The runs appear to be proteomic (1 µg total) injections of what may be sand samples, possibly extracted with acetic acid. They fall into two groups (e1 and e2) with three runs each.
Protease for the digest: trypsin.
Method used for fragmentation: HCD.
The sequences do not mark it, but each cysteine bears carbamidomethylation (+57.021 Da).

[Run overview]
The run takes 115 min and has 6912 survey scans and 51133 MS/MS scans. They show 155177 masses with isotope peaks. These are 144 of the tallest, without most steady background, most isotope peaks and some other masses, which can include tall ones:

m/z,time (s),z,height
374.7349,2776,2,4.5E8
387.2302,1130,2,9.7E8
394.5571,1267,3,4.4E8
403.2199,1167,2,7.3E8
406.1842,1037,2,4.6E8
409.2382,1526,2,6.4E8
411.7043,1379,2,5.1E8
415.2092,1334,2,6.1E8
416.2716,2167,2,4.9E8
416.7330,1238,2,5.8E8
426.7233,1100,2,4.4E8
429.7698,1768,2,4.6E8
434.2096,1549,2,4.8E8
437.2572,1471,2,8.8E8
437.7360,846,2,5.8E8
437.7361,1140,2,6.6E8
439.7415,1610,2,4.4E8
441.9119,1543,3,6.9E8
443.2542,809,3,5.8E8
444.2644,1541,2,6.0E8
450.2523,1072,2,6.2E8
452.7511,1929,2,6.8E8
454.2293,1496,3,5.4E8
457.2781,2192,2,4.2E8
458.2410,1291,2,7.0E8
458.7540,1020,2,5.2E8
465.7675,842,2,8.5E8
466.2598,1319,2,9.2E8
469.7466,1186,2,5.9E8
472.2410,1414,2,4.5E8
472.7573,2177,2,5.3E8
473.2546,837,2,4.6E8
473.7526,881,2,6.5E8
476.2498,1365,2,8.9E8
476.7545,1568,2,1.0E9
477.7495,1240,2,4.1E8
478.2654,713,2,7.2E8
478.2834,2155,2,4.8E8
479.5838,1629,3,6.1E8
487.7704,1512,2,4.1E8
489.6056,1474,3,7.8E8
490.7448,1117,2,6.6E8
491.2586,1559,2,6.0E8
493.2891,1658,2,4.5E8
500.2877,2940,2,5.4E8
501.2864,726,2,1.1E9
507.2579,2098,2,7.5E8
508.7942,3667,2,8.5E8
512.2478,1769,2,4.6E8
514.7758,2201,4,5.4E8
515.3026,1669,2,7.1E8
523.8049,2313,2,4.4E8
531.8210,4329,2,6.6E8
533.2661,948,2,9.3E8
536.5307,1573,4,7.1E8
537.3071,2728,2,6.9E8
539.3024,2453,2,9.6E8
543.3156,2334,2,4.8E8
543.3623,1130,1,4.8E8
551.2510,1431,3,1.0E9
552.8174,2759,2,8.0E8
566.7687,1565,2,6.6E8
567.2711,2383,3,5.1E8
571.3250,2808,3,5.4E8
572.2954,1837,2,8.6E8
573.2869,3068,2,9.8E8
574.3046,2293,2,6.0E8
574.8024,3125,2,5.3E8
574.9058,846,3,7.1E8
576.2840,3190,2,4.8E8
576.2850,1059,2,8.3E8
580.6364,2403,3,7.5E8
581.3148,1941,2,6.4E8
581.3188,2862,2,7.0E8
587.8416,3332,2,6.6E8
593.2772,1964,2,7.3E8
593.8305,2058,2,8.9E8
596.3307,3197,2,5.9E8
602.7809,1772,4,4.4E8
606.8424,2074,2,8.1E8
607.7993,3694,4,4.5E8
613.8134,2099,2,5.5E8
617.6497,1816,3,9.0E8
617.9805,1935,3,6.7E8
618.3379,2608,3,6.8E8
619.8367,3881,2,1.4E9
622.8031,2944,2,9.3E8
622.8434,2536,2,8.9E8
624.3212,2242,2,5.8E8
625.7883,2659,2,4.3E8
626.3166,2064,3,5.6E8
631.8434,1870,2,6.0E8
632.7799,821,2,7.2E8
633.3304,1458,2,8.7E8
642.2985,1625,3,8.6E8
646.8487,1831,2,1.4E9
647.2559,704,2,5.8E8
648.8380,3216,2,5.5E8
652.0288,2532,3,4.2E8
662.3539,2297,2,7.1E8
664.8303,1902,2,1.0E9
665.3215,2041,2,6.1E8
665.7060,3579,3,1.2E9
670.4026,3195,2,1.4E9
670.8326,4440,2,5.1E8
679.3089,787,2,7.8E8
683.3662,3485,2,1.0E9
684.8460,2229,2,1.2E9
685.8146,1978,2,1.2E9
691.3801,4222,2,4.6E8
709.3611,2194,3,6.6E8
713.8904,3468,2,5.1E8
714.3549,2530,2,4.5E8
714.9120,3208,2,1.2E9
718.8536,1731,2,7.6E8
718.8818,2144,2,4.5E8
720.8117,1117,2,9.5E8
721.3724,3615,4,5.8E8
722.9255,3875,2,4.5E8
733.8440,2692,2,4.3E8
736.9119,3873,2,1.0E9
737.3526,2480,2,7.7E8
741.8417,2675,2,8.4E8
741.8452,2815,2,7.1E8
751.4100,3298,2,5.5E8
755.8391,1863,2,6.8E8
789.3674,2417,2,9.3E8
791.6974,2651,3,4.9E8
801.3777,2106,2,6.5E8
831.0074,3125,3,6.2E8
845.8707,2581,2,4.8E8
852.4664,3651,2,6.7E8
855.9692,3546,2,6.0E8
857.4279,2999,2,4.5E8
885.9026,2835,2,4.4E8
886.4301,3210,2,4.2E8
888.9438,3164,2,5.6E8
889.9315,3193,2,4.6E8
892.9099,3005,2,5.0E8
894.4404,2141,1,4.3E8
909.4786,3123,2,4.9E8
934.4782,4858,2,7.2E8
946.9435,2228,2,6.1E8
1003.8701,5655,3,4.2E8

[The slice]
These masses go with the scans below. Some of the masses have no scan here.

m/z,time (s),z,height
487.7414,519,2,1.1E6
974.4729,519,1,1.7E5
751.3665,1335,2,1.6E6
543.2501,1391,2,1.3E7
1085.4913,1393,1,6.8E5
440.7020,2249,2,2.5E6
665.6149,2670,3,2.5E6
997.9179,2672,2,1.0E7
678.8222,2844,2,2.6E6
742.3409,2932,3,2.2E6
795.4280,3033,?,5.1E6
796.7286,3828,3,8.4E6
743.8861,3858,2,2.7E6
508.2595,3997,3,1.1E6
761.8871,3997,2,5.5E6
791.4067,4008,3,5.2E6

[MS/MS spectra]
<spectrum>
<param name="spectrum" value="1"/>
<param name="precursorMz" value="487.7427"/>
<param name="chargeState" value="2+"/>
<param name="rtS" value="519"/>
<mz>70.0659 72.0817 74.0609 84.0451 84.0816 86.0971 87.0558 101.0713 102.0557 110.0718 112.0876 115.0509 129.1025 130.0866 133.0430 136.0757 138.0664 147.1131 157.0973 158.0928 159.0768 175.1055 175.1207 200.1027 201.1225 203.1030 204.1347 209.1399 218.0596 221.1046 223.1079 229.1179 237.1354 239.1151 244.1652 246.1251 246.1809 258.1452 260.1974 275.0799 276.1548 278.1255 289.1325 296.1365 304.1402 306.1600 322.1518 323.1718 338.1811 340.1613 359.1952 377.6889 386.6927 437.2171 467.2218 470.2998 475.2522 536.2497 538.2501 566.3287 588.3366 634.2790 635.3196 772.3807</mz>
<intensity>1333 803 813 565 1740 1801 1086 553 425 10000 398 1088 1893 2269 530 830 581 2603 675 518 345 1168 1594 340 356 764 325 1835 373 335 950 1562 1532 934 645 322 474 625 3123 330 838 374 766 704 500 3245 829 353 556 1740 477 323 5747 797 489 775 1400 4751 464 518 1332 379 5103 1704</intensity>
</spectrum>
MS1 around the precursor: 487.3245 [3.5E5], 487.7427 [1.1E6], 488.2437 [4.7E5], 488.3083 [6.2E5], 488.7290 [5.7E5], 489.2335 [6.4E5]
Plausible peptides:
1) TTHVTEMR | 0.99
Fragment annotation: immonium V (72.0817), a1 (74.0609), immonium E-18 (84.0451), immonium E (102.0557), immonium H (110.0718), immonium R-17 (112.0876), y1-17 (158.0928), a2 (175.1055), y1 (175.1207), int VT (201.1225), b2 (203.1030), int HV-28 (209.1399), int TH-18 (221.1046), int HV (237.1354), int TH (239.1151), y2-17 (289.1325), y2 (306.1600), b3-18 (322.1518), int THV (338.1811), b3 (340.1613), y6-18^2+ (377.6889), y6^2+ (386.6927), y7^2+ (437.2171), y4 (536.2497), y5 (635.3196), y6 (772.3807)

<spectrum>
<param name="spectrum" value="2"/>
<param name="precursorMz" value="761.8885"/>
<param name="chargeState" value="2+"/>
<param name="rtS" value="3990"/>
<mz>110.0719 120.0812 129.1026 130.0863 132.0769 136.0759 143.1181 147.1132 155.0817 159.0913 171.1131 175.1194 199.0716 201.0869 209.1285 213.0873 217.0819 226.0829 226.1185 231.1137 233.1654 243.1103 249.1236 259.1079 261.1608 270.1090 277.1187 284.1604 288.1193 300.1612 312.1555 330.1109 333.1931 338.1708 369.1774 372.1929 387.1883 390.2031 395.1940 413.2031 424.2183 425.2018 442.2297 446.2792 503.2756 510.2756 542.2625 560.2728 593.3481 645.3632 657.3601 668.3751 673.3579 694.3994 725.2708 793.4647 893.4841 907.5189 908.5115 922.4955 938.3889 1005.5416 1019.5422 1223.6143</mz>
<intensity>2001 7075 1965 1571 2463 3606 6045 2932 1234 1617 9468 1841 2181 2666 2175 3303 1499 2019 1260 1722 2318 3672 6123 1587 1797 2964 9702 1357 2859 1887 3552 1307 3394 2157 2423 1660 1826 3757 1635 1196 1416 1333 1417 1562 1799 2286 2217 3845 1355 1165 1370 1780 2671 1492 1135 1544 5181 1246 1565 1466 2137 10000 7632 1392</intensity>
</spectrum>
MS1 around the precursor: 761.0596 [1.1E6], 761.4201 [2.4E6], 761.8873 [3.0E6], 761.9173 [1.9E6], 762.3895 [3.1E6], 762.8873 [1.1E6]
Plausible peptides:
1) VAESMPDVTFIWK | 0.99
Fragment annotation: immonium F (120.0812), y1-18 (129.1026), y1-17 (130.0863), a2 (143.1181), y1 (147.1132), immonium W (159.0913), b2 (171.1131), int AES-18 (270.1090), int AES (288.1193), b3 (300.1612), int PDV (312.1555), y2 (333.1931), b4-18 (369.1774), b4 (387.1883), int PDVT (413.2031), y3 (446.2792), y8^2+ (503.2756), int PDVTF (560.2728), y4 (593.3481), int PDVTFI (673.3579), y5 (694.3994), y6 (793.4647), y8 (1005.5416), y10 (1223.6143)

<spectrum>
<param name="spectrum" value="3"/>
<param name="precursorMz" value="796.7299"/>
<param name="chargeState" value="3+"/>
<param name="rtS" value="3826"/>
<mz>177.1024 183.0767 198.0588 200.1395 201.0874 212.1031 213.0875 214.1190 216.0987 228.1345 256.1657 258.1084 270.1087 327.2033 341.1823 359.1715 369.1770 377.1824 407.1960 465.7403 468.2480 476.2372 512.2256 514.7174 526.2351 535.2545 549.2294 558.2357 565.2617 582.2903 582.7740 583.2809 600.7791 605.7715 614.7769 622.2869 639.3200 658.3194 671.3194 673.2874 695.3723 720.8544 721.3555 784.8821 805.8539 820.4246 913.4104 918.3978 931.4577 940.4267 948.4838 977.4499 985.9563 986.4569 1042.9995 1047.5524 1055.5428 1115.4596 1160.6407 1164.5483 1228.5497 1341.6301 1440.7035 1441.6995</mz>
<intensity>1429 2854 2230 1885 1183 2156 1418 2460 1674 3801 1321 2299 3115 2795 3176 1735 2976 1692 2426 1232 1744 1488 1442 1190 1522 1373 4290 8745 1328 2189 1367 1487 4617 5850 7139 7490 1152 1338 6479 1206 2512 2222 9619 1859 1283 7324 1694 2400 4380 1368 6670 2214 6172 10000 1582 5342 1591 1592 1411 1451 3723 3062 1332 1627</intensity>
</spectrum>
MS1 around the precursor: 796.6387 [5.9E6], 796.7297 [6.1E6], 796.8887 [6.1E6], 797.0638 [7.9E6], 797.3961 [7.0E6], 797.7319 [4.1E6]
Plausible peptides:
1) MM(ox)HTRPEESLLVQVVSQMEK | 0.75
2) M(ox)MHTRPEESLLVQVVSQMEK | 0.25
Fragment annotation under the best match: int VQ-28 (200.1395), int SQ (216.0987), int VQ (228.1345), int VQV (327.2033), y3 (407.1960), y8-18^2+ (465.7403), b8^2+ (514.7174), y4 (535.2545), b9-18^2+ (549.2294), b9^2+ (558.2357), b10-18^2+ (605.7715), b10^2+ (614.7769), y5 (622.2869), b11^2+ (671.3194), b5 (673.2874), b12^2+ (720.8544), y6 (721.3555), b13^2+ (784.8821), y7 (820.4246), y8-17 (931.4577), y8 (948.4838), y9 (1047.5524), b9 (1115.4596), y10 (1160.6407), b10-64 (1164.5483), b10 (1228.5497), b11 (1341.6301), b12 (1440.7035), b12 13C (1441.6995)

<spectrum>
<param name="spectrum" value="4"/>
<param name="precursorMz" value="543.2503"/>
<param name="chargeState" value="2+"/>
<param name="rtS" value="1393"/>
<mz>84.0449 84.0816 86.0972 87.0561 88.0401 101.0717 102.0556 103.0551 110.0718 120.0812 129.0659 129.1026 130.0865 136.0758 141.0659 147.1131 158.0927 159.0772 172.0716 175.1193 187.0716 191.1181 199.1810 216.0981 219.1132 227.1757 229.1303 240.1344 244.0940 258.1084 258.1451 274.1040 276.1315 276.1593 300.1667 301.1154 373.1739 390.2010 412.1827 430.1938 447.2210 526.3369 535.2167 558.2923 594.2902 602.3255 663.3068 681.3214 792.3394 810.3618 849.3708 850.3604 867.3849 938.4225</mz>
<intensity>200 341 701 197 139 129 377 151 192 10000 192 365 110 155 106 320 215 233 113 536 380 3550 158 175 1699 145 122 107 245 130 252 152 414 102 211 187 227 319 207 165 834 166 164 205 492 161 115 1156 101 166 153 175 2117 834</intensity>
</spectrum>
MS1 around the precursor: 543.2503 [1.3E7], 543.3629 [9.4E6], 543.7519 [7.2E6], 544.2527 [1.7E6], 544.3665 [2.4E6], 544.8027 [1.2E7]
Plausible peptides:
1) FAGESFGNEK | 0.99
Fragment annotation: immonium E-18 (84.0449), immonium K-17 (84.0816), immonium N (87.0561), int AG-28 (101.0717), immonium E (102.0556), immonium F (120.0812), int AG (129.0659), y1-18 (129.1026), y1-17 (130.0865), y1 (147.1131), int GE-28 (159.0772), int GN (172.0716), int GE (187.0716), a2 (191.1181), int NE-28 (216.0981), b2 (219.1132), int NE (244.0940), int AGE (258.1084), y2-18 (258.1451), int GES (274.1040), b3 (276.1315), y2 (276.1593), int GNE (301.1154), y3-17 (373.1739), y3 (390.2010), y4-17 (430.1938), y4 (447.2210), y5 (594.2902), y6-18 (663.3068), y6 (681.3214), b8-18 (792.3394), y7 (810.3618), y8-18 (849.3708), y8-17 (850.3604), y8 (867.3849), y9 (938.4225)

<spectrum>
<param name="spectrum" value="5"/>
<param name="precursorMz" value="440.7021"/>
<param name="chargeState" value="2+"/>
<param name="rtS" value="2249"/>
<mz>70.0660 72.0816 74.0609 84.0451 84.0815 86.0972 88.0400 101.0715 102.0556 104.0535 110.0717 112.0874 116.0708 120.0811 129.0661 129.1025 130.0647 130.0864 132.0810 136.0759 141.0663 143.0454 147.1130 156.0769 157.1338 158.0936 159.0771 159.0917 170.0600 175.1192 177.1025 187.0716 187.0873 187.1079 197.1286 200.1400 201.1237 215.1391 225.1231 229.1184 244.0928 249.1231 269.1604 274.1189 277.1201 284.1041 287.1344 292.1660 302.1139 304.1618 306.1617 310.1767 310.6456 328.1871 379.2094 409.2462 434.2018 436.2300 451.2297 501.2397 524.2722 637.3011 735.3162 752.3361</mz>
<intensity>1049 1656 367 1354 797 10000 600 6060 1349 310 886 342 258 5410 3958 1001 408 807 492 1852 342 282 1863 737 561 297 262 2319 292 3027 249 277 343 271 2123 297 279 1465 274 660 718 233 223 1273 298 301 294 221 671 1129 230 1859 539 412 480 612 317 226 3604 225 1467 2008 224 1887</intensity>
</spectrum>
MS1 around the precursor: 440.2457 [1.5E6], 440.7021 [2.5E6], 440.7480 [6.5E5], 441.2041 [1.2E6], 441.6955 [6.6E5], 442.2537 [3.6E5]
Plausible peptides:
1) GADWFER | 0.98
Fragment annotation: immonium E-18 (84.0451), immonium D (88.0400), a2 (101.0715), immonium E (102.0556), immonium R-17 (112.0874), immonium F (120.0811), b2 (129.0661), y1-17 (158.0936), int AD-28 (159.0771), immonium W (159.0917), y1 (175.1192), int AD (187.0716), b3 (244.0928), int FE-28 (249.1231), int DW-28 (274.1189), int FE (277.1201), y2-17 (287.1344), int DW (302.1139), y2 (304.1618), y4-17^2+ (310.6456), y3-17 (434.2018), y3 (451.2297), y5-17 (735.3162), y5 (752.3361)

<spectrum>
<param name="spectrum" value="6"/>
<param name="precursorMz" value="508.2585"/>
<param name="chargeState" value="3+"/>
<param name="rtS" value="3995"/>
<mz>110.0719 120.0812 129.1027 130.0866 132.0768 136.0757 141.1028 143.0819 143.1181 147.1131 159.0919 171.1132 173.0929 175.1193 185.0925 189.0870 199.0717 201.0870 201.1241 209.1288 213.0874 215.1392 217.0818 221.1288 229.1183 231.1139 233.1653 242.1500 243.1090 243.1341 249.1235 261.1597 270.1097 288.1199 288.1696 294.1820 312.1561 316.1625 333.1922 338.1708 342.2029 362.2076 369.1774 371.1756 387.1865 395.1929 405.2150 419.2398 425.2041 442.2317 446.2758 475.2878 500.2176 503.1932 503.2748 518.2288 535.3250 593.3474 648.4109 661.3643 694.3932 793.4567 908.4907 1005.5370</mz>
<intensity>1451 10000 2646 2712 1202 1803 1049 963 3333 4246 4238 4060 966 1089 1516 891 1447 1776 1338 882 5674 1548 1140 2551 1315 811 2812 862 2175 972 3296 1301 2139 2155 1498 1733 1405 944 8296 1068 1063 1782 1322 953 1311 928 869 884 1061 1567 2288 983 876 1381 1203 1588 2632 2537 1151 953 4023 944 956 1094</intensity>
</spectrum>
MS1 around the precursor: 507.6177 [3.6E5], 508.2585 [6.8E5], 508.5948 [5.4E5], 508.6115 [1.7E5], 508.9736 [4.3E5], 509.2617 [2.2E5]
The same neutral mass as scan 2, in a different charge state and at about the same time. The peaks in common include scan 2's y1, y2, y3, y4, y5, y6, y8 and y8^2+.
Plausible peptides:
1) VAESMPDVTFIWK | 0.99
Fragment annotation: immonium F (120.0812), y1-18 (129.1027), y1-17 (130.0866), a2 (143.1181), y1 (147.1131), immonium W (159.0919), b2 (171.1132), int AE-28 (173.0929), int PD-28 (185.0925), int ES-28 (189.0870), int ES-18 (199.0717), int AE (201.0870), int VT (201.1241), int PD (213.0874), int ES (217.0818), int TF-28 (221.1288), int TF-18 (231.1139), int FI-28 (233.1653), int TF (249.1235), int FI (261.1597), int AES-18 (270.1097), int AES (288.1199), int PDV (312.1561), y2-17 (316.1625), y2 (333.1922), int TFI (362.2076), b4-18 (369.1774), b4 (387.1865), y3 (446.2758), b5-18 (500.2176), y8^2+ (503.2748), b5 (518.2288), y4 (593.3474), y5 (694.3932), y6 (793.4567), y7 (908.4907), y8 (1005.5370)

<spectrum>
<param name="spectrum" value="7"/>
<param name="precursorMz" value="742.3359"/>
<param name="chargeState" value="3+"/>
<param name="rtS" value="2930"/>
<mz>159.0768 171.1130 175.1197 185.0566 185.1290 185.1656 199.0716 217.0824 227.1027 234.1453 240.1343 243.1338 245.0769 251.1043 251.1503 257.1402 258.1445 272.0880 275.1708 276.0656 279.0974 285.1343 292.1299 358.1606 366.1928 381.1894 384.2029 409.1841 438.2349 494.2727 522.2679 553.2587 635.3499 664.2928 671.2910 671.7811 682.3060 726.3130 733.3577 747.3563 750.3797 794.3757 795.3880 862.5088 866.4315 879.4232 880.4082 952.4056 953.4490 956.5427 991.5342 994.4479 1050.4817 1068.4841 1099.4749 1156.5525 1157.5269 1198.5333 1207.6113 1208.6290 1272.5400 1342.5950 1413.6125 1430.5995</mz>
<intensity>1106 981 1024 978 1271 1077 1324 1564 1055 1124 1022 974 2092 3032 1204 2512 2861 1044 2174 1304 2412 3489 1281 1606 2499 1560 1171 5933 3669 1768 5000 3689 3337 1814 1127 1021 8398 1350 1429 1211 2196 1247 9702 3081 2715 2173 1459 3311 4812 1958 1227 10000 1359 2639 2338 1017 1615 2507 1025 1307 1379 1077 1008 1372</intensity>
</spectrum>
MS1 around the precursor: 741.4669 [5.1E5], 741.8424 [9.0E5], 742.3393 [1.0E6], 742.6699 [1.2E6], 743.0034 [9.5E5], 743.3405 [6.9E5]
Plausible peptides:
1) AEAHILDEDYDSAIEDYQK | 0.99
Fragment annotation: int SA (159.0768), int AI (185.1290), int DE-28 (217.0824), int IE (243.1338), int DE (245.0769), int DY-28 (251.1043), int HI (251.1503), y2-17 (258.1445), y2 (275.1708), int DY (279.0974), int YQ (292.1299), int LDE (358.1606), a4 (381.1894), b4 (409.1841), y3 (438.2349), a5 (494.2727), b5 (522.2679), y4 (553.2587), b6 (635.3499), y5-18 (664.2928), b12-18^2+ (671.2910), y5 (682.3060), b7 (750.3797), y6 (795.3880), y7 (866.4315), b8 (879.4232), y8 (953.4490), b9 (994.4479), y9-18 (1050.4817), y9 (1068.4841), b10 (1157.5269), b11 (1272.5400), b13 (1430.5995)

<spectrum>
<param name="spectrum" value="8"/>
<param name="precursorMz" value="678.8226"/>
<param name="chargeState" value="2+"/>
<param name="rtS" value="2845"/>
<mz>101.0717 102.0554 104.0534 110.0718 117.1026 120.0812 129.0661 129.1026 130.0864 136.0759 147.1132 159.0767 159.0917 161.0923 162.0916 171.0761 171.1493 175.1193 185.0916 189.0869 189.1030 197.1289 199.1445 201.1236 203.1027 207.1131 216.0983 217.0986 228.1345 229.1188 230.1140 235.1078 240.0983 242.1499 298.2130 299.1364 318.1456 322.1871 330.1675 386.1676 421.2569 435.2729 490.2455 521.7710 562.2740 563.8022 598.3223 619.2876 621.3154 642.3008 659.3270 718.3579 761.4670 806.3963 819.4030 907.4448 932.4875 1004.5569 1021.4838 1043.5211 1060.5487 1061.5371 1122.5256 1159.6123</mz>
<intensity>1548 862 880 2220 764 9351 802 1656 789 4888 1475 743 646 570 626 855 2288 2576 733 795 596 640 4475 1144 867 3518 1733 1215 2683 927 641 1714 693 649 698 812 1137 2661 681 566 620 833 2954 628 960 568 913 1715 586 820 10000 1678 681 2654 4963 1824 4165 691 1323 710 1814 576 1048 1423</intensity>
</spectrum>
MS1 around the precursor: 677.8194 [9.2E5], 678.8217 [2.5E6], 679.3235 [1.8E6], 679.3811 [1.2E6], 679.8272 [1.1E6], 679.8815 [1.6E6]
Plausible peptides:
1) FSTNTFPSWNR | 0.99
Fragment annotation: immonium F (120.0812), immonium W (159.0917), y1 (175.1193), a2 (207.1131), b2-18 (217.0986), b2 (235.1078), b3-18 (318.1456), y5^2+ (330.1675), y4 (562.2740), y5-17 (642.3008), y5 (659.3270), y6 (806.3963), y7 (907.4448), y8 (1021.4838), y9 (1122.5256)
Probable second peptide in the scan: VVVQLTVEPMSR, 2+, precursor 679.38. Ions: b2 (199.1445), b3 (298.2130), y4 (490.2455), y5 (619.2876), y6 (718.3579), y7 (819.4030), y8 (932.4875), y9 (1060.5487), y10 (1159.6123)

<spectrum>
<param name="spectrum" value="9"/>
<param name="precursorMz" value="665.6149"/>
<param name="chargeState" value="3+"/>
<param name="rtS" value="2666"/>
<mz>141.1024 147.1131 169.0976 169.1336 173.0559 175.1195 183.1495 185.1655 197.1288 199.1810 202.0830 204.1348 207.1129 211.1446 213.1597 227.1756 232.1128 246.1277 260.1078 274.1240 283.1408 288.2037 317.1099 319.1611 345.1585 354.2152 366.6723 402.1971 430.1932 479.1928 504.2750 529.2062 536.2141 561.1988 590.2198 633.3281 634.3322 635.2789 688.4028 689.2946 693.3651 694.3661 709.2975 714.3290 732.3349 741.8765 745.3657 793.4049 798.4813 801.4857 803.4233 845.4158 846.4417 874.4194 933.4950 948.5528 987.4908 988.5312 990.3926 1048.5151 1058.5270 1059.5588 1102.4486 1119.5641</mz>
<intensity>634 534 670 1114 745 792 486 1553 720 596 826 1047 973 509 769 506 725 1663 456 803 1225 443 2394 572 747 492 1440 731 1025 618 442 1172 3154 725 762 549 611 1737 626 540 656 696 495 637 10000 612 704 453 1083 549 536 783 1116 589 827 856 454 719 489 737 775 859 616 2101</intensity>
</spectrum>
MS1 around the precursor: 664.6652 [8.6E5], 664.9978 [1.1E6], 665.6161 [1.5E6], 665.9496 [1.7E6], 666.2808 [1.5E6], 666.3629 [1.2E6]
Plausible peptides:
1) SNDICVDGECLPVGCDGK | 0.99
Fragment annotation: y1 (147.1131), int PV-28 (169.1336), int DG (173.0559), int LP-28 (183.1495), int PV (197.1288), b2 (202.0830), y2 (204.1348), int LP (211.1446), int CV-28 (232.1128), int IC-28 (246.1277), int CV (260.1078), int IC (274.1240), b3 (317.1099), y3 (319.1611), y7^2+ (366.6723), a4 (402.1971), b4 (430.1932), y4 (479.1928), int PVGCD (529.2062), y5 (536.2141), b5 (590.2198), y6 (635.2789), b6 (689.2946), y7-18 (714.3290), y7 (732.3349), y8 (845.4158), b9 (990.3926)

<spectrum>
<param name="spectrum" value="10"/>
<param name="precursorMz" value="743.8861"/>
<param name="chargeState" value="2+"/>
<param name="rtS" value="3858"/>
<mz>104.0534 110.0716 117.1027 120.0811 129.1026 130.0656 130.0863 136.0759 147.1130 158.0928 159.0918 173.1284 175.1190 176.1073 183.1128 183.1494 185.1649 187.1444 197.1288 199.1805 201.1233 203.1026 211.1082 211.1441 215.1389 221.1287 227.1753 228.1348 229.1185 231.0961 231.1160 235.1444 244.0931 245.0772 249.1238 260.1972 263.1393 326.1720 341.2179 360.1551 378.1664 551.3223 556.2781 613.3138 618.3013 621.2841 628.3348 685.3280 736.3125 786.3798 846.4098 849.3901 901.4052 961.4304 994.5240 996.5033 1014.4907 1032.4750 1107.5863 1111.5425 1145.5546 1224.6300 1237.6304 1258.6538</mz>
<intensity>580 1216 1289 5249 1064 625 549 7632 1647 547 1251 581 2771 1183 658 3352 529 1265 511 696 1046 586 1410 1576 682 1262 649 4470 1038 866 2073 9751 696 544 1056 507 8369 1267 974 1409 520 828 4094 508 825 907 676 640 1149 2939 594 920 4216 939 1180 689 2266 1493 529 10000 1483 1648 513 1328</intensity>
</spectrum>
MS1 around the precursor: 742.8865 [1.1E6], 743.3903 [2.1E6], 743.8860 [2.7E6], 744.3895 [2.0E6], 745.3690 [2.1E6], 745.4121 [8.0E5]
Plausible peptides:
1) YVLPLDTEAFYR | 0.99
Fragment annotation: immonium F (120.0811), immonium Y (136.0759), y1-17 (158.0928), y1 (175.1190), int LP-28 (183.1494), int LD-28 (201.1233), int TE-28 (203.1026), int LP (211.1441), int LD (229.1185), int TE (231.0961), a2 (235.1444), b2 (263.1393), int PLD (326.1720), y5 (685.3280), y6 (786.3798), y7 (901.4052), y8 (1014.4907), y9 (1111.5425), y10 (1224.6300)

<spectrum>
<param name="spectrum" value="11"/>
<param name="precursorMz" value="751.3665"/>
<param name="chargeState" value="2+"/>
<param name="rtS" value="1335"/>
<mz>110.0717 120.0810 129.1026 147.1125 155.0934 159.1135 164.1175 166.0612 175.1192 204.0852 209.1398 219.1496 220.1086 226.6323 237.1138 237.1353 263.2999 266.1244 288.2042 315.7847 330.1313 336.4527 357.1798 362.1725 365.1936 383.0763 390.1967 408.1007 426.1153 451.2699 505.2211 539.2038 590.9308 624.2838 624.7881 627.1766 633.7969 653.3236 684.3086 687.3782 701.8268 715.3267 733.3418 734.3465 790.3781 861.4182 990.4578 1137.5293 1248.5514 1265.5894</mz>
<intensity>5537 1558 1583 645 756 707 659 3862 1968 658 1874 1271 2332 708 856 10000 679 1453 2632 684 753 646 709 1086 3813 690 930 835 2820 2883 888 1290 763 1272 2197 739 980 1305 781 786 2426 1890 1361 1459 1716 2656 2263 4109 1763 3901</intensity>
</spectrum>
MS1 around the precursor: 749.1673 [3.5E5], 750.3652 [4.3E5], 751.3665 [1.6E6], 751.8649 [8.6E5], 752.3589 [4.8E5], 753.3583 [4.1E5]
Plausible peptides:
1) VHQFEAHSDYLR | 0.99
Fragment annotation: immonium H (110.0717), immonium F (120.0810), y1 (175.1192), a2 (209.1398), b2 (237.1353), int HQ (266.1244), y2 (288.2042), b3 (365.1936), y3 (451.2699), b5-17 (624.2838), y10-17^2+ (624.7881), y5 (653.3236), y11^2+ (701.8268), y6 (790.3781), y7 (861.4182), y8 (990.4578), y9 (1137.5293), y10-17 (1248.5514), y10 (1265.5894)

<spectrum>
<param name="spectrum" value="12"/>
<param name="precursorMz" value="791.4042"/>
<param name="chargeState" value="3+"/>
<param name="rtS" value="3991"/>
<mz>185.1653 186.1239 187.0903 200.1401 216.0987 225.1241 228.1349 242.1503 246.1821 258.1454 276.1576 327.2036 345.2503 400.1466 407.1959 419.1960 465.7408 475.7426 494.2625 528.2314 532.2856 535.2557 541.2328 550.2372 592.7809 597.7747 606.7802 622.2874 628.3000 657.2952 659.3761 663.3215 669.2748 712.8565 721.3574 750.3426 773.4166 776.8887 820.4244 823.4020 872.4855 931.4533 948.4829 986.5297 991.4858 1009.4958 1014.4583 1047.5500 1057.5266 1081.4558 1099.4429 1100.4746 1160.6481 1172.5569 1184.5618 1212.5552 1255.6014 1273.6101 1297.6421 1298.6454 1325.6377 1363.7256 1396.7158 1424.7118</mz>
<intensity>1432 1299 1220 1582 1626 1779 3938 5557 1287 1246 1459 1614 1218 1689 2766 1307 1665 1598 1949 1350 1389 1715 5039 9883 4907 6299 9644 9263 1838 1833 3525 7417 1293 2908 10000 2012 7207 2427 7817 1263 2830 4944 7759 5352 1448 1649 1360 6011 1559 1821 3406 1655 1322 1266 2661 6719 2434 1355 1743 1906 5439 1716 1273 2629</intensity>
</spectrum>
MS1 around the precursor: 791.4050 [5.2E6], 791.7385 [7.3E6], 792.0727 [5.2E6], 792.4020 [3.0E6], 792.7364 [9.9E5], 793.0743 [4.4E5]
Plausible peptides:
1) MMHTRPEESLLVQVVSQMEK | 0.90
Fragment annotation: int VQ-28 (200.1401), int SQ (216.0987), int VQ (228.1349), y2-18 (258.1454), y2 (276.1576), int VQV (327.2036), b3 (400.1466), y3 (407.1959), y8-18^2+ (465.7408), y4 (535.2557), b9-18^2+ (541.2328), b9^2+ (550.2372), b10-18^2+ (597.7747), b10^2+ (606.7802), y5 (622.2874), b5 (657.2952), b11^2+ (663.3215), b12^2+ (712.8565), y6 (721.3574), b13^2+ (776.8887), y7 (820.4244), y8-17 (931.4533), y8 (948.4829), y9 (1047.5500), b9-18 (1081.4558), a10 (1184.5618), b10 (1212.5552), a11 (1297.6421), a11 13C (1298.6454), b11 (1325.6377), a12 (1396.7158), b12 (1424.7118)
Probable second peptide in the scan: LQESEVHSVYTLNVNGQEVVK, 3+, precursor 791.41. Ions: b2 (242.1503), y2 (246.1821), y3 (345.2503), y6 (659.3761), y7 (773.4166), b7 (823.4020), y8 (872.4855), y9 (986.5297), b9 (1009.4958), b10 (1172.5569), b11 (1273.6101), y12 (1363.7256)

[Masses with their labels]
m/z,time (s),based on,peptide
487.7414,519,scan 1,TTHVTEMR
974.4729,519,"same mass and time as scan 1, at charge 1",TTHVTEMR
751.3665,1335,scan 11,VHQFEAHSDYLR
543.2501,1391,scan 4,FAGESFGNEK
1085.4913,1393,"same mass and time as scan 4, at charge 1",FAGESFGNEK
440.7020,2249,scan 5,GADWFER
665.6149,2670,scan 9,SNDICVDGECLPVGCDGK
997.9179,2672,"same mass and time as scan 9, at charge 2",SNDICVDGECLPVGCDGK
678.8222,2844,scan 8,FSTNTFPSWNR
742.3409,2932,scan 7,AEAHILDEDYDSAIEDYQK
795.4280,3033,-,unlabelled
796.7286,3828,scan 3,MM(ox)HTRPEESLLVQVVSQMEK (site uncertain)
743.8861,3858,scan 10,YVLPLDTEAFYR
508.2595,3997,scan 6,VAESMPDVTFIWK
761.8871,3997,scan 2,VAESMPDVTFIWK
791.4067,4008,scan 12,MMHTRPEESLLVQVVSQMEK